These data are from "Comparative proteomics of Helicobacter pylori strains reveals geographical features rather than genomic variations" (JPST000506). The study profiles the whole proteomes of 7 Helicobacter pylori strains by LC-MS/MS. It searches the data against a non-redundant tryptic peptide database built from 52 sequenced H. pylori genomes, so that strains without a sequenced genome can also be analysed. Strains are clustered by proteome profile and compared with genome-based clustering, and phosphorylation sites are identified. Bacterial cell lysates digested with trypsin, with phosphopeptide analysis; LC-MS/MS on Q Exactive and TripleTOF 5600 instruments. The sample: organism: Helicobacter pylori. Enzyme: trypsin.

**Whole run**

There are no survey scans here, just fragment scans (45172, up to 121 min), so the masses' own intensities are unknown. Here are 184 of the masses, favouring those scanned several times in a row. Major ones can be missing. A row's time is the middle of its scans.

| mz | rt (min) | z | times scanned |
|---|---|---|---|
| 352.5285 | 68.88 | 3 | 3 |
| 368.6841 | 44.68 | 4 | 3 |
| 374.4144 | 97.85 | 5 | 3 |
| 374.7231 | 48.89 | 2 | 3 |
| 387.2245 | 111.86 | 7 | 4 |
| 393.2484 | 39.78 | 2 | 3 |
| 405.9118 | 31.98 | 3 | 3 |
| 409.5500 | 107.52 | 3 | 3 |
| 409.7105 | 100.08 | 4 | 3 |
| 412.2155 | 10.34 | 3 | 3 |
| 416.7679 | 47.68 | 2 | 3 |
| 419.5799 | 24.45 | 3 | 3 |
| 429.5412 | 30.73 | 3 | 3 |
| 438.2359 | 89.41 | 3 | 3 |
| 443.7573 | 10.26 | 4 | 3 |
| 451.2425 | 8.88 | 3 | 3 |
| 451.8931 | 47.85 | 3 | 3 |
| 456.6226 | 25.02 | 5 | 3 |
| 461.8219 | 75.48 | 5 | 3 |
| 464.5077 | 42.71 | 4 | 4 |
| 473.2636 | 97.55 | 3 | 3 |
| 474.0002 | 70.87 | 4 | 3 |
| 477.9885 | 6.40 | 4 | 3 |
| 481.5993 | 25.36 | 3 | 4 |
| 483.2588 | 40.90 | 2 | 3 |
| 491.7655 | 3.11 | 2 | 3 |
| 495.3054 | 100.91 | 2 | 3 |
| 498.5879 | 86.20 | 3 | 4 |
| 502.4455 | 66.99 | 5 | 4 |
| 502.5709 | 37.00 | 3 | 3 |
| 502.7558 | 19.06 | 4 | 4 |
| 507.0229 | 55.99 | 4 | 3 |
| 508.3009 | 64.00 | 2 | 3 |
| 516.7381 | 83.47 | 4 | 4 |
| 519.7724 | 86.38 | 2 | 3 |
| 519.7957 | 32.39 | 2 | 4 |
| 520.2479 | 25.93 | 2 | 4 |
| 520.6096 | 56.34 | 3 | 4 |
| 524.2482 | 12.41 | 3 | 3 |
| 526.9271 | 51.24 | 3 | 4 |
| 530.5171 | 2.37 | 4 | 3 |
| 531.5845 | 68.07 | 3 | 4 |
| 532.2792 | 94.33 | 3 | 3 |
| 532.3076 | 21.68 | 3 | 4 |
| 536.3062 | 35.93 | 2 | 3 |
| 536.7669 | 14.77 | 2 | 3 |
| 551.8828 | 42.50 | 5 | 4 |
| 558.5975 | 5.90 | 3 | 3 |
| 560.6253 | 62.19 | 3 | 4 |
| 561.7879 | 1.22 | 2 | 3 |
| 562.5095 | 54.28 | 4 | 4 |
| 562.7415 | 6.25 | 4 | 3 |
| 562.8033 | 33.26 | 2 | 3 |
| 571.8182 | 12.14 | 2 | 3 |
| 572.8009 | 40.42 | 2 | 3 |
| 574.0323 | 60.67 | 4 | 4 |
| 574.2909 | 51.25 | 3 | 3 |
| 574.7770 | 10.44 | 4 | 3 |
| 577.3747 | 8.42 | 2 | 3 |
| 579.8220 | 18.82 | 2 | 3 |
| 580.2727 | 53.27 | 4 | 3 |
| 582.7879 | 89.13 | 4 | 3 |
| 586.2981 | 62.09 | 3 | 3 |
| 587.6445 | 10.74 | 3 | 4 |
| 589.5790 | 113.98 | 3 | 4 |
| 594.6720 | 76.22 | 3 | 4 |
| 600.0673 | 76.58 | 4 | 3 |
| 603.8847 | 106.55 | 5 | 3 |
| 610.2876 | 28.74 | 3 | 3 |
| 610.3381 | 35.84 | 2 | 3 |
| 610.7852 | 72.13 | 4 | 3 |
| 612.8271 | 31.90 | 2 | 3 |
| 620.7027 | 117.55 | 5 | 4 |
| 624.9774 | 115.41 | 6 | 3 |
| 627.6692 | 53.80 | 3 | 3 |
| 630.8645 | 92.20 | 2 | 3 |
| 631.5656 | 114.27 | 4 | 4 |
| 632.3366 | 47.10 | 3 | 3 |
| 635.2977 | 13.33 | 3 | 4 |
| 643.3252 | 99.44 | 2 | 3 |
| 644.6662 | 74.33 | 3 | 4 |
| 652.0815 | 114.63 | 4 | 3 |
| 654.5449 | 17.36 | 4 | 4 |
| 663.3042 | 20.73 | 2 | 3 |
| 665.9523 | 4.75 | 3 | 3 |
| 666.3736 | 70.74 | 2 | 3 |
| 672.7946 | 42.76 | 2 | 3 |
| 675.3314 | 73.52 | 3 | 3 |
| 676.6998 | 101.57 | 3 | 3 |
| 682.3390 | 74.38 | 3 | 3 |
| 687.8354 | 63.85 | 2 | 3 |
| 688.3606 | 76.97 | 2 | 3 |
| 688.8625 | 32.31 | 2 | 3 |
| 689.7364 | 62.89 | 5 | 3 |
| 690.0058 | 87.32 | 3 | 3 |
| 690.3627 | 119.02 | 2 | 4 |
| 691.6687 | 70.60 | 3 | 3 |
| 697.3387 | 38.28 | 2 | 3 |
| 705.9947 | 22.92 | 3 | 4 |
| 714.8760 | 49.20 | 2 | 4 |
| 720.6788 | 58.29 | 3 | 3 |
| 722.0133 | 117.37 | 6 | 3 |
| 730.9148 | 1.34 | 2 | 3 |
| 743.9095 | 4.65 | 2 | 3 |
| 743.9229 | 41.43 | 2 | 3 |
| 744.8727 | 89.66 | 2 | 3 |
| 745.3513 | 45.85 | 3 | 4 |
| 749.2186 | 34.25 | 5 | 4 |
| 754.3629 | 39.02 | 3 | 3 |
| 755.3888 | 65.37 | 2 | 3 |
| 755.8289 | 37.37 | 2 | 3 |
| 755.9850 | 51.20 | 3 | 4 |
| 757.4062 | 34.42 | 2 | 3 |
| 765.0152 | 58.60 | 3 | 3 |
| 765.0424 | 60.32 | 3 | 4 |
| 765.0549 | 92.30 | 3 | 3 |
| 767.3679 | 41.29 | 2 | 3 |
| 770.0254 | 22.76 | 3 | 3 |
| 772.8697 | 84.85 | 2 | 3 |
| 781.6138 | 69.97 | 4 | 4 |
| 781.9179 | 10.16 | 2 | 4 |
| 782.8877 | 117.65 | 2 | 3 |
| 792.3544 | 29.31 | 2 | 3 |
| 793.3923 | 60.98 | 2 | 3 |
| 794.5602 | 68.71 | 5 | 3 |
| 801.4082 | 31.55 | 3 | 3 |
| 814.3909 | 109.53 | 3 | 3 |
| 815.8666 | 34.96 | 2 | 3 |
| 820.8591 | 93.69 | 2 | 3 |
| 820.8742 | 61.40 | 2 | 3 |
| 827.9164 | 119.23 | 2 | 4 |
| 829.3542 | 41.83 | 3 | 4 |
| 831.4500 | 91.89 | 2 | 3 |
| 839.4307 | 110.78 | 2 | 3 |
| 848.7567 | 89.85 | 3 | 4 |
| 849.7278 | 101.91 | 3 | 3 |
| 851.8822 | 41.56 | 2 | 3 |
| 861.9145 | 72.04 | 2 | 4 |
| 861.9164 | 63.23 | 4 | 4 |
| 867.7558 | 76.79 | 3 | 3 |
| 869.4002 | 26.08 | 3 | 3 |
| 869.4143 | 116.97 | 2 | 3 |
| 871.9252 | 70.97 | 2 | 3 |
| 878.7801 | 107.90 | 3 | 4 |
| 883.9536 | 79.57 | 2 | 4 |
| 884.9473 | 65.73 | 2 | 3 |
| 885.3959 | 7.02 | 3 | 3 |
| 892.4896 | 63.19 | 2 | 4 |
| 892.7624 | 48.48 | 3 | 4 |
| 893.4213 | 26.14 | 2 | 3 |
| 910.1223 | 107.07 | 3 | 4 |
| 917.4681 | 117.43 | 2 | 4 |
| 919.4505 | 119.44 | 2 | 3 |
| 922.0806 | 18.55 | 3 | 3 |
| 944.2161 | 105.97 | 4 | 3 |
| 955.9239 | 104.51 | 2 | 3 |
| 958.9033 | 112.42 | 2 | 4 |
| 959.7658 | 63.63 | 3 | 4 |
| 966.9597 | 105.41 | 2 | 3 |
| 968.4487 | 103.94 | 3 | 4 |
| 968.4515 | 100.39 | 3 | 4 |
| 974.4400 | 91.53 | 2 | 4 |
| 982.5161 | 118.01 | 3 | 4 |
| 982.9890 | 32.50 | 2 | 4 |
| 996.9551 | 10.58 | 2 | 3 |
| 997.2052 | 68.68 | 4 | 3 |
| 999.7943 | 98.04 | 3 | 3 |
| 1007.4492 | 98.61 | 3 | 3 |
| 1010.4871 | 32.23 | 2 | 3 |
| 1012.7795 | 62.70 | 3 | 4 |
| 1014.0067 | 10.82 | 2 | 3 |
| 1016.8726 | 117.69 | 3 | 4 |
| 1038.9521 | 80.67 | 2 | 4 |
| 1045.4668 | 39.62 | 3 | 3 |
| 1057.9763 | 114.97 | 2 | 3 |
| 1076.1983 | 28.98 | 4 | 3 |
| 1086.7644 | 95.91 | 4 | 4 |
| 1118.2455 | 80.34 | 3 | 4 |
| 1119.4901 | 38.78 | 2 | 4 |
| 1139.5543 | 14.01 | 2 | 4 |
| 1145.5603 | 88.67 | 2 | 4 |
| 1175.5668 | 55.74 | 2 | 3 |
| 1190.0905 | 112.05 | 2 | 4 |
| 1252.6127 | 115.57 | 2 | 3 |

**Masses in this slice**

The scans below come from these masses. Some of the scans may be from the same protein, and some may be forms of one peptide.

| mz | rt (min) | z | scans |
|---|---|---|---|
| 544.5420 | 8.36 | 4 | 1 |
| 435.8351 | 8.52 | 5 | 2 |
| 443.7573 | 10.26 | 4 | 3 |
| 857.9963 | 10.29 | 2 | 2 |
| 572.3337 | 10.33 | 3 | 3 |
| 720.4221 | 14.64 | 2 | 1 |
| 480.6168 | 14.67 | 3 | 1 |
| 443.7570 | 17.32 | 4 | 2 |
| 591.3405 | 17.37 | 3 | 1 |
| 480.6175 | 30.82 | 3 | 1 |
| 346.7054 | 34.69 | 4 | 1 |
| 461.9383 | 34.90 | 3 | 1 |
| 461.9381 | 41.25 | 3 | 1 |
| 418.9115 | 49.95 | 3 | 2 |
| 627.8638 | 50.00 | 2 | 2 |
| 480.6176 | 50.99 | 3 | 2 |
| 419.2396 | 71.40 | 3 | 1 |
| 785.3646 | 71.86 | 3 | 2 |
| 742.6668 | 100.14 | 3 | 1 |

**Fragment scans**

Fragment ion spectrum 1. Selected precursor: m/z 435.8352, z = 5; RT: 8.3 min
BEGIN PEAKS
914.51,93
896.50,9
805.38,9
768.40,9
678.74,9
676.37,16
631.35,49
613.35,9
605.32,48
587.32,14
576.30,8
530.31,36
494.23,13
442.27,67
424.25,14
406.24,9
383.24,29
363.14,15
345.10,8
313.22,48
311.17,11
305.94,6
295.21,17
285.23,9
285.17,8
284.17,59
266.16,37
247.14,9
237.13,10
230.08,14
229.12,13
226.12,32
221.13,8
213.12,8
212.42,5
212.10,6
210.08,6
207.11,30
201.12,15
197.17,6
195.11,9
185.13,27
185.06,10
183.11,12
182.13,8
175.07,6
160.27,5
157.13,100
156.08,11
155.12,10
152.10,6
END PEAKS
Peptide candidates:
1. KAIEYAIDNDKPSVTFVHK (confident, 99%)
Source protein: Isocitrate dehydrogenase [NADP] (icd, P56063)
Identified fragments: 157.13: internal-AI-CO, 914.51: y8, 442.27: b4, 284.17: y2, 631.35: y5, 313.22: b3, 605.32: b5, 266.16: y2-H2O, 530.31: y4, 383.24: y3, 185.13: internal-AI, 295.21: b3-H2O, 676.37: b6, 201.12: internal-VT, 230.08: internal-DN, 424.25: b4-H2O, 587.32: b5-H2O, 229.12: internal-ID, 183.11: b2-NH3, 237.13: internal-VH, 613.35: y5-H2O, 896.50: y8-H2O, 247.14: internal-FV, 285.23: a3, 213.12: b4-NH3++, 182.13: b2-H2O, 345.10: internal-DND

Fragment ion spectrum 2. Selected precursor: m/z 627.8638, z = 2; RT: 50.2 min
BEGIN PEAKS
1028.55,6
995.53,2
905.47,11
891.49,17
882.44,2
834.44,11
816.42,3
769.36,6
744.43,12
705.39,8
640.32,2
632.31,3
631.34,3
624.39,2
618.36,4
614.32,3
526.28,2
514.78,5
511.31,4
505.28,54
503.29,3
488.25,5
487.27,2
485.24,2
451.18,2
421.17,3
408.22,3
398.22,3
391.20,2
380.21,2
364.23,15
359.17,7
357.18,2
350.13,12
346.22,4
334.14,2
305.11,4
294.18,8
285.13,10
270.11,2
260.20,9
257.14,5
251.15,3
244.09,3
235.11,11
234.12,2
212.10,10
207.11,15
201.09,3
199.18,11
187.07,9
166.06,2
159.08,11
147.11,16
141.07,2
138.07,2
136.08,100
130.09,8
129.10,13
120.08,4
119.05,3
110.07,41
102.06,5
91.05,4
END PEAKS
Peptide candidates:
1. LIHFLQNELK (confident, 99%)
Source protein: Isocitrate dehydrogenase [NADP] (icd, P56063)
Identified fragments: 110.07: H immonium, 891.49: y7, 147.11: y1, 364.23: b3, 129.10: y1-H2O, 744.43: y6, 199.18: a2, 260.20: y2, 130.09: y1-NH3, 1028.55: y8, 514.78: y8++, 102.06: E immonium, 346.22: b3-H2O, 120.08: F immonium, 511.31: b4, 503.29: y4, 631.34: y5, 614.32: y5-NH3, 398.22: internal-IHF, 995.53: b8, 624.39: b5, 357.18: internal-NEL, 485.24: internal-LQNE, 526.28: internal-HFLQ
Probable co-eluting peptide: DAYAESIPNFK, 2+, precursor 627.80. Ions: 187.07: b2, 294.18: y2, 350.13: b3, 408.22: y3, 421.17: b4, 505.28: y4, 705.39: y6, 834.44: y7, 905.47: y8

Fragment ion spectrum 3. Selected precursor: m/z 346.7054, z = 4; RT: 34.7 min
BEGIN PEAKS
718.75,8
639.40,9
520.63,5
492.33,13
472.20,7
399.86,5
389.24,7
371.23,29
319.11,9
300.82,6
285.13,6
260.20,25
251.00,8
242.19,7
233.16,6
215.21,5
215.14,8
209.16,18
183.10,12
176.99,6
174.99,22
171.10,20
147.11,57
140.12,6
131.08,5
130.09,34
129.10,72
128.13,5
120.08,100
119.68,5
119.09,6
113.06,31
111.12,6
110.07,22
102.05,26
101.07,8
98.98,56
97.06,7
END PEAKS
Peptide candidates:
1. KLIHFLQDELK (confident, 99%)
Source protein: Isocitrate dehydrogenase [NADP] (icd, P56063) (or a close relative)
Identified fragments: 120.08: F immonium, 129.10: y1-H2O, 147.11: y1, 130.09: y1-NH3, 371.23: y3-H2O, 102.05: E immonium, 260.20: y2, 110.07: H immonium, 492.33: b4, 639.40: b5, 101.07: Q immonium, 242.19: b2, 389.24: y3, 285.13: internal-HF

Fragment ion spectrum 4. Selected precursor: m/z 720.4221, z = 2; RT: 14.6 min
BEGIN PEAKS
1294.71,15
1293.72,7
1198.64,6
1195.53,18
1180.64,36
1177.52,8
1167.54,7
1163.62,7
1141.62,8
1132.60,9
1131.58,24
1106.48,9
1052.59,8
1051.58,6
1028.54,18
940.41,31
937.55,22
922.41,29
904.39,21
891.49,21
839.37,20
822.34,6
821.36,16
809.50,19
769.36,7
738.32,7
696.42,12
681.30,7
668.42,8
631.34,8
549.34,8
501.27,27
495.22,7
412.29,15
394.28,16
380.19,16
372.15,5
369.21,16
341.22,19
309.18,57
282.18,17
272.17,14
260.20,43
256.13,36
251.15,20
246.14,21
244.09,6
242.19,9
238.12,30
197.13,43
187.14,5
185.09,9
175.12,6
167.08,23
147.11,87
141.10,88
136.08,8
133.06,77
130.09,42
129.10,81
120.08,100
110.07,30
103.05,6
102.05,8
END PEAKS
Peptide candidates: no peptide assigned

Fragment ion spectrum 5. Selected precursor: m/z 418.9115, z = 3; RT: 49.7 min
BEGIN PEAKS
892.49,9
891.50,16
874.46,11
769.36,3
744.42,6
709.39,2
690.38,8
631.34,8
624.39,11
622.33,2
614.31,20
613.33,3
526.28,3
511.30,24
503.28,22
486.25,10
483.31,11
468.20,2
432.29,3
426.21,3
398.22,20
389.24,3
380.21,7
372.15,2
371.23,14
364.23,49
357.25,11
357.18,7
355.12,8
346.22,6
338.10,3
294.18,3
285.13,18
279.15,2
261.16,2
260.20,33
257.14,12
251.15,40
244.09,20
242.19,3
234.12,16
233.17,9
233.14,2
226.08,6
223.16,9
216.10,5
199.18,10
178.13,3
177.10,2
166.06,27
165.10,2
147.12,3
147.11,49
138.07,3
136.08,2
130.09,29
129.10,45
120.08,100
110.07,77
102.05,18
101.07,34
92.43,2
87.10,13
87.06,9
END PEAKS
Same neutral mass as scan 2, at another charge. Recurring here: scan 2's b3, b4, b5, y1, y2, y4, y5 and y6.
Peptide candidates:
1. LIHFLQNELK (likely, 75%)
2. LHIFLQNELK (unlikely, 25%)
Source protein: Isocitrate dehydrogenase [NADP] (icd, P56063), if the peptide is right
Identified fragments, taking the likeliest candidate: 120.08: F immonium, 110.07: H immonium, 147.11: y1, 364.23: b3, 129.10: y1-H2O, 251.15: internal-IH, 101.07: Q immonium, 260.20: y2, 130.09: y1-NH3, 511.30: b4, 503.28: y4, 614.31: y5-NH3, 244.09: internal-NE, 398.22: internal-IHF, 102.05: E immonium, 285.13: internal-HF, 371.23: y3-H2O, 257.14: internal-HF-CO, 624.39: b5, 874.46: y7-NH3, 483.31: a4, 199.18: a2, 486.25: y4-NH3, 223.16: internal-IH-CO, 233.17: internal-FL-CO, 87.06: N immonium, 631.34: y5, 357.18: internal-NEL, 226.08: internal-NE-H2O, 744.42: y6, 346.22: b3-H2O, 216.10: internal-NE-CO, 389.24: y3, 242.19: y2-H2O, 613.33: y5-H2O, 526.28: internal-HFLQ, 372.15: internal-QNE, 261.16: internal-FL

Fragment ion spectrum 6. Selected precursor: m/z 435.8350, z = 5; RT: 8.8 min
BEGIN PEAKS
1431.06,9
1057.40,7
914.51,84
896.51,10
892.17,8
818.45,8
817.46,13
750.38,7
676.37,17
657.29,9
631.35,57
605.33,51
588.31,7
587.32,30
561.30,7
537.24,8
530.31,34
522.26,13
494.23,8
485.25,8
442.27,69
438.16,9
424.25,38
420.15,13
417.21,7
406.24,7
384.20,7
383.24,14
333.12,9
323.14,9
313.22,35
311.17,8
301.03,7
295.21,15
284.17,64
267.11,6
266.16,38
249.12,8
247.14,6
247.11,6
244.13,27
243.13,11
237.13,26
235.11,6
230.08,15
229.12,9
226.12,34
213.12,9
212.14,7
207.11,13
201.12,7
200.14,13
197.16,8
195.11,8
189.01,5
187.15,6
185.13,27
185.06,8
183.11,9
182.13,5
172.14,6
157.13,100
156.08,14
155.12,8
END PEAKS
Same precursor as scan 1. Shared peaks include that scan's b4, b5, b6, y2, y3, y4, y5 and y8.
Peptide candidates:
1. KAIEYAIDNDKPSVTFVHK (confident, 99%)
Source protein: Isocitrate dehydrogenase [NADP] (icd, P56063)
Identified fragments: 157.13: internal-AI-CO, 914.51: y8, 442.27: b4, 284.17: y2, 631.35: y5, 605.33: b5, 424.25: b4-H2O, 266.16: y2-H2O, 313.22: b3, 530.31: y4, 587.32: b5-H2O, 244.13: internal-DK, 185.13: internal-AI, 237.13: internal-VH, 676.37: b6, 230.08: internal-DN, 295.21: b3-H2O, 383.24: y3, 817.46: y7, 200.14: b2, 207.11: internal-YA-CO, 243.13: internal-IE, 229.12: internal-ID, 183.11: b2-NH3, 213.12: b4-NH3++, 249.12: internal-TF, 485.25: internal-TFVH, 588.31: b5-NH3, 201.12: internal-VT, 247.14: internal-FV, 235.11: internal-YA, 172.14: a2, 182.13: b2-H2O

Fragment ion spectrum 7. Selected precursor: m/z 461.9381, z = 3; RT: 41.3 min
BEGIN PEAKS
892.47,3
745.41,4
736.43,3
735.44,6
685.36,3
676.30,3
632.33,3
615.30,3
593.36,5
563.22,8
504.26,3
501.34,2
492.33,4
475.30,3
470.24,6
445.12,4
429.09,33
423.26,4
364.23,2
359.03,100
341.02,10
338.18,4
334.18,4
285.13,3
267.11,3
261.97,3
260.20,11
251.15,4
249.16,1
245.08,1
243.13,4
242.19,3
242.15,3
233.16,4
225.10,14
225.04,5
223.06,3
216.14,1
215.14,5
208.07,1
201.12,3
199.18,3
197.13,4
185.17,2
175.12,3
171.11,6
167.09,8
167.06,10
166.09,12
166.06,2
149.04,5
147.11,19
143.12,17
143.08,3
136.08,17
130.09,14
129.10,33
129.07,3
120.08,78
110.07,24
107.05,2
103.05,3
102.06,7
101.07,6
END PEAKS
Same neutral mass as scan 3, in a different charge state, but 7 min later. The peaks in common include scan 3's b2, b4, y1 and y2.
Peptide candidates:
1. KLIHFLQDELK (confident, 99%)
Source protein: Isocitrate dehydrogenase [NADP] (icd, P56063) (or a close relative)
Identified fragments: 120.08: F immonium, 129.10: y1-H2O, 110.07: H immonium, 147.11: y1, 130.09: y1-NH3, 260.20: y2, 102.06: E immonium, 101.07: Q immonium, 735.44: b6-NH3, 492.33: b4, 745.41: y6, 615.30: y5-NH3, 892.47: y7, 632.33: y5, 475.30: b4-NH3, 504.26: y4, 242.19: b2, 364.23: internal-LIH

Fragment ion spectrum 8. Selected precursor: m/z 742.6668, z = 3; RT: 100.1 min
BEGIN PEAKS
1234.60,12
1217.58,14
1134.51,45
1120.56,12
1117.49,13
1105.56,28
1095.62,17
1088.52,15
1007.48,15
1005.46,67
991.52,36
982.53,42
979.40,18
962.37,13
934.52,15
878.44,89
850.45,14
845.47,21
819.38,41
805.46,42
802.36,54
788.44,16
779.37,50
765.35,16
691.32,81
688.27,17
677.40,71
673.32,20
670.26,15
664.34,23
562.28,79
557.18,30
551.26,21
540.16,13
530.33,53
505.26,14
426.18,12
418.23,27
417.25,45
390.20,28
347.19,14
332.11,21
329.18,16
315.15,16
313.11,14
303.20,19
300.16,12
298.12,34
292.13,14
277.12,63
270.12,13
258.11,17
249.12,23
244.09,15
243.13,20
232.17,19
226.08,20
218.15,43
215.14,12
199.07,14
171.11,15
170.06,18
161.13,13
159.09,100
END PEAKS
Peptide candidates:
1. ENSEDIYAGIEWQEGSAEAK (confident, 99%)
Source protein: Isocitrate dehydrogenase [NADP] (icd, P56063)
Identified fragments: 159.09: W immonium, 691.32: y7, 562.28: y6, 1005.46: y9, 802.36: y8-NH3, 1134.51: y10, 218.15: y2, 819.38: y8, 557.18: b5-H2O, 418.23: y4, 332.11: internal-SED, 243.13: internal-IE, 673.32: y7-H2O, 226.08: b2-H2O, 979.40: b9, 258.11: internal-QE, 688.27: b6, 315.15: internal-WQ, 329.18: y3-H2O, 670.26: b6-H2O, 244.09: b2, 171.11: internal-GI, 505.26: y5, 313.11: b3-H2O, 347.19: y3, 292.13: internal-YAG, 1117.49: y10-NH3, 962.37: b9-NH3, 300.16: internal-GIE, 215.14: internal-IE-CO

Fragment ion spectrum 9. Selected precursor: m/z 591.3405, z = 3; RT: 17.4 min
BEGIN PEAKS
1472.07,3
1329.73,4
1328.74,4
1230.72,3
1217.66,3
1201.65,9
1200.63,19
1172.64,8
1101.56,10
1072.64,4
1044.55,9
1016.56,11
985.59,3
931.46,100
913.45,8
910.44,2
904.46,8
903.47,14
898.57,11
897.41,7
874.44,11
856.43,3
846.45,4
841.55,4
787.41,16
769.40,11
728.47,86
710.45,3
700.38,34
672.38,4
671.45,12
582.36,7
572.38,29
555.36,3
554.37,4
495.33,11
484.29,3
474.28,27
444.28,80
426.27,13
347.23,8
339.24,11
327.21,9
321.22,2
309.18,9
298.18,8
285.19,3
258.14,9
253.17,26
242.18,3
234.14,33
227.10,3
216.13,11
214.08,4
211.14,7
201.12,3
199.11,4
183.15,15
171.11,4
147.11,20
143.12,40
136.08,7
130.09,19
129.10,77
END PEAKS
Peptide candidates:
1. (+57.02)-IRFPESSGIGVKPISK (probable, 90%)
Source protein: Isocitrate dehydrogenase [NADP] (icd, P56063)
Identified fragments: 931.46: b8, 728.47: y7, 444.28: y4, 129.10: y1-H2O, 143.12: a1, 700.38: b5, 234.14: y2, 572.38: y5, 474.28: b3, 147.11: y1, 130.09: y1-NH3, 1200.63: b11, 787.41: b6, 183.15: internal-PI-CO, 903.47: a8, 426.27: y4-H2O, 671.45: y6, 769.40: b6-H2O, 874.44: b7, 898.57: y9, 339.24: internal-KPI, 1016.56: a9, 216.13: y2-H2O, 1101.56: b10, 258.14: internal-SGI, 1044.55: b9, 327.21: b2, 1172.64: a11, 913.45: b8-H2O, 347.23: y3, 298.18: internal-PIS, 211.14: internal-PI, 171.11: b1, 554.37: y5-H2O, 846.45: a7, 199.11: internal-PE-CO, 841.55: y8, 672.38: a5, 1328.74: b12, 1072.64: y11, 227.10: internal-PE, 285.19: internal-GVK, 710.45: y7-H2O, 201.12: internal-IS, 856.43: b7-H2O

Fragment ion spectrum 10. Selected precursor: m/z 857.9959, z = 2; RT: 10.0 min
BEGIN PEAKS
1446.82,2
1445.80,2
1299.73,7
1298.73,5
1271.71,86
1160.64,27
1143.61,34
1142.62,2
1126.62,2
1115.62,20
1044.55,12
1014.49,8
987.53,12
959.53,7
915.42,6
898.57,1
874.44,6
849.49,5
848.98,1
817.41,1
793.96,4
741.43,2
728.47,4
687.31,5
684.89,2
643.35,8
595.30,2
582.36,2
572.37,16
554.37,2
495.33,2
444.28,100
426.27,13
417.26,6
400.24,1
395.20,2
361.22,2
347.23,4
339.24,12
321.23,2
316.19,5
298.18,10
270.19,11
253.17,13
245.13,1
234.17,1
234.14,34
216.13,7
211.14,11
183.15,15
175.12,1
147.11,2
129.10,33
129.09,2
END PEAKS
Compared with scan 9, this peptide measures about 57.02 Da lighter. The peaks in common include scan 9's y1, y2, y3, y4, y5, y7 and y9. Shifted by that mass: that scan's b2 to 270.19, b3 to 417.26, b5 to 643.35, b7 to 817.41, b8 to 874.44.
Peptide candidates:
1. IRFPESSGIGVKPISK (confident, 99%)
Source protein: Isocitrate dehydrogenase [NADP] (icd, P56063)
Identified fragments: 444.28: y4, 1271.71: b12, 1143.61: b11, 234.14: y2, 129.10: y1-H2O, 1115.62: a11, 572.37: y5, 183.15: internal-PI-CO, 253.17: b2-NH3, 426.27: y4-H2O, 987.53: b9, 339.24: internal-KPI, 1044.55: b10, 211.14: internal-PI, 270.19: b2, 298.18: internal-PIS, 643.35: b5, 216.13: y2-H2O, 959.53: a9, 1299.73: y13 isotope, 874.44: b8, 417.26: b3, 849.49: precursor-NH3++, 1298.73: y13, 728.47: y7, 347.23: y3, 1445.80: y14, 741.43: b14++, 554.37: y5-H2O, 147.11: y1, 848.98: precursor-H2O++, 817.41: b7, 898.57: y9, 400.24: b3-NH3

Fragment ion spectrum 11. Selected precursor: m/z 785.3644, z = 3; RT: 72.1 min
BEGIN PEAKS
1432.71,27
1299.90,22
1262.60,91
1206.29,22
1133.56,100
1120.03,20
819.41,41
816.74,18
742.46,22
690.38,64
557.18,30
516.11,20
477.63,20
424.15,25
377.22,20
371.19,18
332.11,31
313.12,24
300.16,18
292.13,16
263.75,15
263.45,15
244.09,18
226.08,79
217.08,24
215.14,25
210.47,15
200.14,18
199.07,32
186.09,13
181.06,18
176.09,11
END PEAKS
Against scan 8, this peptide measures about 128.09 Da heavier. Recurring here: that scan's b2. Moved by the same mass: that scan's y6 to 690.38 (y7 here), y7 to 819.41 (y8 here), y9 to 1133.56 (y10 here), y10 to 1262.60 (y11 here).
Peptide candidates:
1. ENSEDIYAGIEWQEGSAEAKK (probable, 90%)
Source protein: Isocitrate dehydrogenase [NADP] (icd, P56063)
Identified fragments: 1133.56: y10, 1262.60: y11, 226.08: b2-H2O, 690.38: y7, 819.41: y8, 199.07: internal-SE-H2O, 332.11: internal-SED, 557.18: b5-H2O, 1432.71: y13, 313.12: b3-H2O, 217.08: internal-SE, 244.09: b2, 371.19: internal-AGIE, 200.14: internal-AK, 292.13: internal-YAG

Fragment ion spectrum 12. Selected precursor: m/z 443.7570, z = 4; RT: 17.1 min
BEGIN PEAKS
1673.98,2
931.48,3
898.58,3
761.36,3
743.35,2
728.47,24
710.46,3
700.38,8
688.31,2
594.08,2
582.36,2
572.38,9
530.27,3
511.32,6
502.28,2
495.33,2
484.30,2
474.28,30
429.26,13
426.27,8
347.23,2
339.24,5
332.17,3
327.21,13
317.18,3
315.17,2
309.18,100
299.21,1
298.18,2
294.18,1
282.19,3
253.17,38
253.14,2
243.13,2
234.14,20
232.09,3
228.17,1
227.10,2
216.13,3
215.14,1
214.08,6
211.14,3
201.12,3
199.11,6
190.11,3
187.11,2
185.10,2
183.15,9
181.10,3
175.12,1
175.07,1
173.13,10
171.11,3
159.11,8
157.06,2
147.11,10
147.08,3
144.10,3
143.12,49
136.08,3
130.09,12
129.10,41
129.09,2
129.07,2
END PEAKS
Same neutral mass as scan 9, at another charge and at about the same time. Recurring here: that scan's b3, b5, y1, y2, y3, y5, y7 and y9.
Peptide candidates:
1. (+57.02)-IRFPESSGIGVKPISK (probable, 90%)
Source protein: Isocitrate dehydrogenase [NADP] (icd, P56063)
Identified fragments: 143.12: a1, 129.10: y1-H2O, 474.28: b3, 728.47: y7, 234.14: y2, 327.21: b2, 130.09: y1-NH3, 147.11: y1, 572.38: y5, 426.27: y4-H2O, 700.38: b5, 214.08: internal-SSG-H2O, 339.24: internal-KPI, 530.27: internal-RFPE, 216.13: y2-H2O, 898.58: y9, 232.09: internal-SSG, 171.11: b1, 710.46: y7-H2O, 298.18: internal-PIS, 315.17: internal-SGIG, 347.23: y3, 484.30: y10-H2O++

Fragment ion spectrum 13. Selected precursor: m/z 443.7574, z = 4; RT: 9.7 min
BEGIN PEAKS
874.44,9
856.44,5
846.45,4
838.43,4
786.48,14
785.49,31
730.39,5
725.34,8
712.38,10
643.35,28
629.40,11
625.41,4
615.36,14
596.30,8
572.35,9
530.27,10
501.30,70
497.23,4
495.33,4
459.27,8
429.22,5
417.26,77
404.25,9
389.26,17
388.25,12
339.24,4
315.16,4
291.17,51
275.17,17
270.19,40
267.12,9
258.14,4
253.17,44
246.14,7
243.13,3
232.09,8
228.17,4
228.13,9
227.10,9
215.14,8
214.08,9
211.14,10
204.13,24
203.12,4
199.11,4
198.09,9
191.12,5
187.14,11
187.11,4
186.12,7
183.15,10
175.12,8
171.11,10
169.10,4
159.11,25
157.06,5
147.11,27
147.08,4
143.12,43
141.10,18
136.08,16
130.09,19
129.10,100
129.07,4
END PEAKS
Peptide candidates: unidentified

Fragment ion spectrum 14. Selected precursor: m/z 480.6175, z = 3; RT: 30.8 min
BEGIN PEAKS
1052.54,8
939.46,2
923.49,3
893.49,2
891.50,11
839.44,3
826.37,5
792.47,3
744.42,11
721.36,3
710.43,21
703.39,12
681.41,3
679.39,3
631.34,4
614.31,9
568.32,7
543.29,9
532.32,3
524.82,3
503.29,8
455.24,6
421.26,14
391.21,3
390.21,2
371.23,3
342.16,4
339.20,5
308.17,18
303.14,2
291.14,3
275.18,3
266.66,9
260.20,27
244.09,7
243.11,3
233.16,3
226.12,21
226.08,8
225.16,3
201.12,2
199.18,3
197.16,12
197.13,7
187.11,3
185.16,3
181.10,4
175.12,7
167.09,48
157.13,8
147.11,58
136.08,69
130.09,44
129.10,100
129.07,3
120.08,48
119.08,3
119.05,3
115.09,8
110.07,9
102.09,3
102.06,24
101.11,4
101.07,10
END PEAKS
Against scan 2, the neutral mass is about 185.12 Da heavier. Shared peaks include scan 2's y1, y2, y4, y5, y6 and y7.
Peptide candidates:
1. KLIH(+57.02)FLQNELK (probable, 90%)
Source protein: Isocitrate dehydrogenase [NADP] (icd, P56063)
Identified fragments: 129.10: y1-H2O, 147.11: y1, 120.08: F immonium, 130.09: y1-NH3, 260.20: y2, 102.06: E immonium, 421.26: internal-LIH(+57.02), 891.50: y7, 744.42: y6, 101.07: Q immonium, 266.66: b4-NH3++, 614.31: y5-NH3, 110.07: H immonium, 543.29: y8++, 503.29: y4, 568.32: internal-LIH(+57.02)F, 455.24: internal-IH(+57.02)F, 101.11: a1, 631.34: y5, 275.18: b4++, 792.47: b6-NH3, 371.23: y3-H2O, 679.39: b5-NH3, 532.32: b4-NH3, 225.16: b2-NH3

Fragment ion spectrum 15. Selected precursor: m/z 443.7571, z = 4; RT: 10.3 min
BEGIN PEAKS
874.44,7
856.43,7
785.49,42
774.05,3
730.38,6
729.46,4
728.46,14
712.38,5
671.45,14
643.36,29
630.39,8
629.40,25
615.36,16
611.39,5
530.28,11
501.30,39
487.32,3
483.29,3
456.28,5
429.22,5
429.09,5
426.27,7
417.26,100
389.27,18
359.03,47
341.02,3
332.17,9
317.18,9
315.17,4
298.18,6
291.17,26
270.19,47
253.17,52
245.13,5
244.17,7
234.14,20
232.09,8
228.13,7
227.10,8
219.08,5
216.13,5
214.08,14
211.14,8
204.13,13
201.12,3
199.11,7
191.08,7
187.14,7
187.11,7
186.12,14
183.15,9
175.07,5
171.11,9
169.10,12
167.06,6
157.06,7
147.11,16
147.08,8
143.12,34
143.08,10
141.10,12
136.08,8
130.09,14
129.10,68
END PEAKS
Peptide candidates: no reliable match

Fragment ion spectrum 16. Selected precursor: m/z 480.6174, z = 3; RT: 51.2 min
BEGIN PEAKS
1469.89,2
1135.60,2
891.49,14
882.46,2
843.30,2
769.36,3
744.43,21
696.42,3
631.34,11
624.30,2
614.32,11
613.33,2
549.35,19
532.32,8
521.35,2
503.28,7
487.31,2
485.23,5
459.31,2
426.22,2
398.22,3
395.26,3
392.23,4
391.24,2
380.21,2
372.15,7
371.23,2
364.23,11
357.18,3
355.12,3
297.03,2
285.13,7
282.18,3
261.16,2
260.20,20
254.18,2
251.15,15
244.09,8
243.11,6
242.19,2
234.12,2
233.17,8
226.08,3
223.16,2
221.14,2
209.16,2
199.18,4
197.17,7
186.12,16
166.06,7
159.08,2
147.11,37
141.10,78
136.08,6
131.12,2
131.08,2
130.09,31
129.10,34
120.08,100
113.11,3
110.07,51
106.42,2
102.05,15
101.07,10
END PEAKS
The same precursor as scan 14, but 20 min later. A modification may sit on another residue here, which would move the fragments between the two sites. Shared peaks include scan 14's y1, y2, y4, y5, y6 and y7.
Peptide candidates:
1. (+57.02)-KLIHFLQNELK (possible, 55%)
2. K(+57.02)LIHFLQNELK (unlikely, 20%)
3. none of these (unlikely, 25%)
Source protein: Isocitrate dehydrogenase [NADP] (icd, P56063), if the peptide is right
Identified fragments, taking the likeliest candidate: 120.08: F immonium, 141.10: b2-H2O++, 110.07: H immonium, 147.11: y1, 129.10: y1-H2O, 130.09: y1-NH3, 744.43: y6, 260.20: y2, 549.35: b4, 186.12: b1, 251.15: internal-IH, 102.05: E immonium, 891.49: y7, 631.34: y5, 614.32: y5-NH3, 364.23: internal-LIH, 101.07: Q immonium, 244.09: internal-NE, 532.32: b4-NH3, 233.17: internal-FL-CO, 372.15: internal-QNE, 285.13: internal-HF, 503.28: y4, 243.11: internal-QN, 485.23: internal-LQNE, 226.08: internal-NE-H2O, 398.22: internal-IHF, 395.26: b3-NH3, 282.18: b2-NH3, 357.18: internal-NEL, 696.42: b5, 371.23: y3-H2O, 521.35: a4, 613.33: y5-H2O, 242.19: y2-H2O, 223.16: internal-IH-CO, 261.16: internal-FL

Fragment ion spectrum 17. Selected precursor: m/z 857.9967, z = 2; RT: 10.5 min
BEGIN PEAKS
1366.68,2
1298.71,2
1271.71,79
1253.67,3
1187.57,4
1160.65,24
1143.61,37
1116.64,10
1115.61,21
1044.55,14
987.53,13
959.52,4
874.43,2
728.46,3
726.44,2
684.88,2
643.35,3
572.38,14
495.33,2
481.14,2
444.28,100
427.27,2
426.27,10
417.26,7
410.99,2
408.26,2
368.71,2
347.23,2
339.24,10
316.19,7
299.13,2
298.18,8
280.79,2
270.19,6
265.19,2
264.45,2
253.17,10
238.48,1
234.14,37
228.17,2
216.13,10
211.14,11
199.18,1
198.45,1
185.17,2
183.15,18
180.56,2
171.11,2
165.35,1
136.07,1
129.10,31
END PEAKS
The same precursor as scan 10. The peaks in common include that scan's b11, b12, y2, y3, y4, y5, y7 and y13.
Peptide candidates:
1. IRFPESSGIGVKPISK (confident, 99%)
Source protein: Isocitrate dehydrogenase [NADP] (icd, P56063)
Identified fragments: 444.28: y4, 1271.71: b12, 1143.61: b11, 234.14: y2, 129.10: y1-H2O, 1115.61: a11, 183.15: internal-PI-CO, 1044.55: b10, 572.38: y5, 987.53: b9, 211.14: internal-PI, 253.17: b2-NH3, 339.24: internal-KPI, 426.27: y4-H2O, 216.13: y2-H2O, 298.18: internal-PIS, 417.26: b3, 270.19: b2, 643.35: b5, 728.46: y7, 1298.71: y13, 684.88: b13++, 874.43: b8, 347.23: y3, 228.17: internal-VK, 171.11: internal-GI

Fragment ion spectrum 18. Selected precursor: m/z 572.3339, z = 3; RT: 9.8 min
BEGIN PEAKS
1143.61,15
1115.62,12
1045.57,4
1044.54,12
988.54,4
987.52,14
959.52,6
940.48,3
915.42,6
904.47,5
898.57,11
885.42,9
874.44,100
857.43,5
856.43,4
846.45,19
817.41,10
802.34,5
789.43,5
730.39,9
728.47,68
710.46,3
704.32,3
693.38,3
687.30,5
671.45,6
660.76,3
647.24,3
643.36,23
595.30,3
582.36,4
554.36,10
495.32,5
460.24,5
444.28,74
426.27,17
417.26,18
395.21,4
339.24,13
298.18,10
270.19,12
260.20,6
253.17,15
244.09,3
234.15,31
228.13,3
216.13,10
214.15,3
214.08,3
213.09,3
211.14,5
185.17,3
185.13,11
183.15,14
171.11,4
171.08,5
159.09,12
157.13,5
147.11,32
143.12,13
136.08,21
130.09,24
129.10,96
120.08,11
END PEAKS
The same neutral mass as scan 17, in a different charge state. Shared peaks include scan 17's b5, b8, b9, b10, b11, y2, y4 and y7.
Peptide candidates:
1. IRFPESSGIGVKPISK (confident, 99%)
Source protein: Isocitrate dehydrogenase [NADP] (icd, P56063)
Identified fragments: 874.44: b8, 129.10: y1-H2O, 444.28: y4, 728.47: y7, 147.11: y1, 234.15: y2, 130.09: y1-NH3, 643.36: b5, 846.45: a8, 417.26: b3, 426.27: y4-H2O, 253.17: b2-NH3, 1143.61: b11, 987.52: b9, 183.15: internal-PI-CO, 143.12: internal-GI-CO, 339.24: internal-KPI, 1115.62: a11, 1044.54: b10, 270.19: b2, 120.08: F immonium, 898.57: y9, 298.18: internal-PIS, 554.36: y5-H2O, 817.41: b7, 216.13: y2-H2O, 730.39: b6, 671.45: y6, 959.52: a9, 211.14: internal-PI, 789.43: a7, 856.43: b8-H2O, 171.11: internal-GI, 228.13: internal-GIG, 710.46: y7-H2O

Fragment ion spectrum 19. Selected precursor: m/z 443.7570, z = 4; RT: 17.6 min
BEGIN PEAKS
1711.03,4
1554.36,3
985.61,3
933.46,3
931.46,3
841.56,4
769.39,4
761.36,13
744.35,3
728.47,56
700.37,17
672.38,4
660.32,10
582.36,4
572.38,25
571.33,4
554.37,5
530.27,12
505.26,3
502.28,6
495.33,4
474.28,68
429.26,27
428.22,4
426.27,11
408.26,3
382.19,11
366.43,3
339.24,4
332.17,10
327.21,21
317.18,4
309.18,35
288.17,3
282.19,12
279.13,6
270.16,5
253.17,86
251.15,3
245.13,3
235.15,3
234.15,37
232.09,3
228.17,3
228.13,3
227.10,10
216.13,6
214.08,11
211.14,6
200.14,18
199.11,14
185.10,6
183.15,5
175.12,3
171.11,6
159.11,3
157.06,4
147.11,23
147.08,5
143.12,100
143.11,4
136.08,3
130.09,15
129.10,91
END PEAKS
The same precursor as scan 12. The peaks in common include that scan's b1, b2, b3, b5, y1, y2, y5 and y7.
Peptide candidates:
1. (+57.02)-IRFPESSGIGVKPISK (probable, 90%)
Source protein: Isocitrate dehydrogenase [NADP] (icd, P56063)
Identified fragments: 143.12: a1, 129.10: y1-H2O, 474.28: b3, 728.47: y7, 234.15: y2, 572.38: y5, 147.11: y1, 327.21: b2, 700.37: b5, 130.09: y1-NH3, 199.11: internal-PE-CO, 530.27: internal-RFPE, 426.27: y4-H2O, 214.08: internal-SSG-H2O, 227.10: internal-PE, 171.11: b1, 211.14: internal-PI, 216.13: y2-H2O, 554.37: y5-H2O, 183.15: internal-PI-CO, 672.38: a5, 339.24: internal-KPI, 769.39: b6-H2O, 841.56: y8, 931.46: b8, 985.61: y10, 232.09: internal-SSG, 245.13: internal-FP, 228.17: internal-VK, 228.13: internal-GIG

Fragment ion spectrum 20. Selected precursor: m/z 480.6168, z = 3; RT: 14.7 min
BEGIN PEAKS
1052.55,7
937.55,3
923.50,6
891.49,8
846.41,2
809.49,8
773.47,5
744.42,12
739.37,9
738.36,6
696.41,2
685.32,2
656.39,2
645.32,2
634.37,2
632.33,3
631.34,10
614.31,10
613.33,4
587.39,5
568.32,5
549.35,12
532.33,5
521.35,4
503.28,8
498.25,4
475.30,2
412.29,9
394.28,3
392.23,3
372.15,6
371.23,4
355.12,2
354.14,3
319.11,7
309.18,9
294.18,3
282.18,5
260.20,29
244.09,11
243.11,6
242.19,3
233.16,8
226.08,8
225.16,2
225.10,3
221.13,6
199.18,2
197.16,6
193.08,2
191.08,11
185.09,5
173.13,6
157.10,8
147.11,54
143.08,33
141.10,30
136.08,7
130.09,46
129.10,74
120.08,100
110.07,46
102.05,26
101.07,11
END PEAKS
Peptide candidates:
1. KLIH(+57.02)FLQNELK (unlikely, 25%)
2. (+57.02)-KLIHFLQNELK (unlikely, 15%)
3. K(+57.02)LIHFLQNELK (unlikely, 10%)
4. none of these (possible, 50%)
Source protein: Isocitrate dehydrogenase [NADP] (icd, P56063), if the peptide is right
Identified fragments, taking the likeliest candidate: 120.08: F immonium, 129.10: y1-H2O, 147.11: y1, 110.07: H immonium, 130.09: y1-NH3, 260.20: y2, 102.05: E immonium, 549.35: b4, 744.42: y6, 244.09: internal-NE, 101.07: Q immonium, 631.34: y5, 614.31: y5-NH3, 503.28: y4, 226.08: internal-NE-H2O, 891.49: y7, 372.15: internal-QNE, 243.11: internal-QN, 532.33: b4-NH3, 568.32: internal-LIH(+57.02)F, 371.23: y3-H2O, 613.33: y5-H2O, 521.35: a4, 242.19: b2, 354.14: internal-QNE-H2O, 937.55: b7, 696.41: b5, 225.16: b2-NH3

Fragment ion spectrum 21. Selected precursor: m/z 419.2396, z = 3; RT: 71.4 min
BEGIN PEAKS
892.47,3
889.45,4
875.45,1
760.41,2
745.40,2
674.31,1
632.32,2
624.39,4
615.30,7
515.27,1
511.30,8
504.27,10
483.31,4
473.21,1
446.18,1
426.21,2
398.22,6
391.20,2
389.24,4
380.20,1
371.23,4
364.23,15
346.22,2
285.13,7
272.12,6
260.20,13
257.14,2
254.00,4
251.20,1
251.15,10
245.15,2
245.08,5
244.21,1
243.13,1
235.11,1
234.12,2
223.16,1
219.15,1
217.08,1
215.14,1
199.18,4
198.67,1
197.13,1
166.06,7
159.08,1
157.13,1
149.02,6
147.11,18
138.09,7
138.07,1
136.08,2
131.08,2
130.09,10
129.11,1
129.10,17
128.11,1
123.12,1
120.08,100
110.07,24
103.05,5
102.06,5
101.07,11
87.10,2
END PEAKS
Compared with scan 7, this peptide measures about 128.10 Da lighter. Recurring here: that scan's y1, y2, y4, y5, y6 and y7. Shifted by that mass: scan 7's b4 to 364.23 (b3 here).
Peptide candidates:
1. LIHFLQDELK (confident, 99%)
Source protein: Isocitrate dehydrogenase [NADP] (icd, P56063) (or a close relative)
Identified fragments: 120.08: F immonium, 110.07: H immonium, 147.11: y1, 129.10: y1-H2O, 364.23: b3, 260.20: y2, 101.07: Q immonium, 504.27: y4, 130.09: y1-NH3, 251.15: internal-IH, 511.30: b4, 285.13: internal-HF, 615.30: y5-NH3, 398.22: internal-IHF, 102.06: E immonium, 245.08: internal-DE, 199.18: a2, 371.23: y3-H2O, 483.31: a4, 624.39: b5, 389.24: y3, 892.47: y7, 257.14: internal-HF-CO, 745.40: y6, 632.32: y5, 346.22: b3-H2O, 875.45: y7-NH3, 217.08: internal-DE-CO, 223.16: internal-IH-CO, 215.14: internal-EL-CO, 243.13: internal-EL, 515.27: y8++

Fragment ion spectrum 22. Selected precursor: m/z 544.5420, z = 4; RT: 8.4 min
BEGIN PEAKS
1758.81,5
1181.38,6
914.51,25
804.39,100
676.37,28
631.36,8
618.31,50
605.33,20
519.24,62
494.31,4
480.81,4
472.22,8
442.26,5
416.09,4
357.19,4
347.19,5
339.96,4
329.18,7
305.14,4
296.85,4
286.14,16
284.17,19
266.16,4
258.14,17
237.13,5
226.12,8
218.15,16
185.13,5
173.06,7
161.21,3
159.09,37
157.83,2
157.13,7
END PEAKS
The same neutral mass as scan 6, in a different charge state and at about the same time. Recurring here: scan 6's b4, b5, b6, y2, y5 and y8.
Peptide candidates:
1. KAIEYAIDNDKPSVTFVHK (probable, 90%)
Source protein: Isocitrate dehydrogenase [NADP] (icd, P56063)
Identified fragments: 676.37: b6, 914.51: y8, 605.33: b5, 284.17: y2, 631.36: y5, 442.26: b4, 266.16: y2-H2O
Probable co-eluting peptide: DGIWVGDEAK, 2+, precursor 545.26. Ions: 173.06: b2, 218.15: y2, 286.14: b3, 347.19: y3, 472.22: b4, 519.24: y5, 618.31: y6, 804.39: y7

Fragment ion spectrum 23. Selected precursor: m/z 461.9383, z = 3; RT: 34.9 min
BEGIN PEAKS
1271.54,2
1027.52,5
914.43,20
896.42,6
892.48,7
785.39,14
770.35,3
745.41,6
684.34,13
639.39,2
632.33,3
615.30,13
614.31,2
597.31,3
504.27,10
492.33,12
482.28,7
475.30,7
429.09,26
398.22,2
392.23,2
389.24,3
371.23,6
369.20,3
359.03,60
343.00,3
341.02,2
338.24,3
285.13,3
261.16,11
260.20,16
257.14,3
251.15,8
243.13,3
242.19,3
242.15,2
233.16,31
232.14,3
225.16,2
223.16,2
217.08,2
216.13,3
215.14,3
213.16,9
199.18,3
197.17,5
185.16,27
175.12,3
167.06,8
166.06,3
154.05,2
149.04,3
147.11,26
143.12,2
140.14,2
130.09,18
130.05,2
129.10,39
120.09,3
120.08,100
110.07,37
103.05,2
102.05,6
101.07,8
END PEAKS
Same neutral mass as scan 3, at another charge and at about the same time. Recurring here: that scan's b2, b4, b5, y1, y2 and y3.
Peptide candidates:
1. KLIHFLQDELK (confident, 99%)
Source protein: Isocitrate dehydrogenase [NADP] (icd, P56063) (or a close relative)
Identified fragments: 120.08: F immonium, 129.10: y1-H2O, 110.07: H immonium, 233.16: internal-FL-CO, 147.11: y1, 130.09: y1-NH3, 260.20: y2, 615.30: y5-NH3, 492.33: b4, 261.16: internal-FL, 504.27: y4, 101.07: Q immonium, 251.15: internal-IH, 475.30: b4-NH3, 892.48: y7, 371.23: y3-H2O, 745.41: y6, 102.05: E immonium, 215.14: internal-EL-CO, 243.13: internal-EL, 285.13: internal-HF, 242.19: b2, 632.33: y5, 389.24: y3, 338.24: b3-NH3, 257.14: internal-HF-CO, 223.16: internal-IH-CO, 614.31: y5-H2O, 398.22: internal-IHF, 242.15: internal-LQ, 639.39: b5, 225.16: b2-NH3
Probable co-eluting peptide: IVFLETSDIHGR, 3+, precursor 462.92. Ions: 175.12: y1, 213.16: b2, 232.14: y2, 369.20: y3, 482.28: y4, 597.31: y5, 684.34: y6, 785.39: y7, 914.43: y8, 1027.52: y9

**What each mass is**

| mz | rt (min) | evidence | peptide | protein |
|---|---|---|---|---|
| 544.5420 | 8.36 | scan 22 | KAIEYAIDNDKPSVTFVHK | icd |
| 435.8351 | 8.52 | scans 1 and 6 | KAIEYAIDNDKPSVTFVHK | icd |
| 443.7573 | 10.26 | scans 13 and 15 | unassigned | - |
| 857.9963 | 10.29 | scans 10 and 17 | IRFPESSGIGVKPISK | icd |
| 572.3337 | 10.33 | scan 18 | IRFPESSGIGVKPISK | icd |
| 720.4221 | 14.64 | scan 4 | unassigned | - |
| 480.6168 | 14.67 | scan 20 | KLIH(+57.02)FLQNELK (only a guess) | icd, if the peptide is right |
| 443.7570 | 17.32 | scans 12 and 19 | (+57.02)-IRFPESSGIGVKPISK | icd |
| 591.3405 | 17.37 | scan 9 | (+57.02)-IRFPESSGIGVKPISK | icd |
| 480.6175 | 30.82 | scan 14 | KLIH(+57.02)FLQNELK | icd |
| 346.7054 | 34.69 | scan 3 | KLIHFLQDELK | icd (or a close relative) |
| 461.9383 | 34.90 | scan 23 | KLIHFLQDELK | icd (or a close relative) |
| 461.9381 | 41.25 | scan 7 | KLIHFLQDELK | icd (or a close relative) |
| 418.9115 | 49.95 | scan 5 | LIHFLQNELK (uncertain) | icd, if the peptide is right |
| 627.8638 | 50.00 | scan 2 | LIHFLQNELK | icd |
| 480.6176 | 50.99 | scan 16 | (+57.02)-KLIHFLQNELK (uncertain) | icd, if the peptide is right |
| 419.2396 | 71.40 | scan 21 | LIHFLQDELK | icd (or a close relative) |
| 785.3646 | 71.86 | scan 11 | ENSEDIYAGIEWQEGSAEAKK | icd |
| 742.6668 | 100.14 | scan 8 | ENSEDIYAGIEWQEGSAEAK | icd |

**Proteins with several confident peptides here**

- Scans 1, 2, 3, 6, 7, 8, 9, 10, 11, 12, 14, 17, 18, 19, 21, 22 and 23: 8 peptides of Isocitrate dehydrogenase [NADP] (icd, P56063). These scans cover residues 163-193, 197-212 and 221-239 of its 425 residues. 2 of the peptides could also come from a close relative. Scans 5, 16 and 20 may belong here too.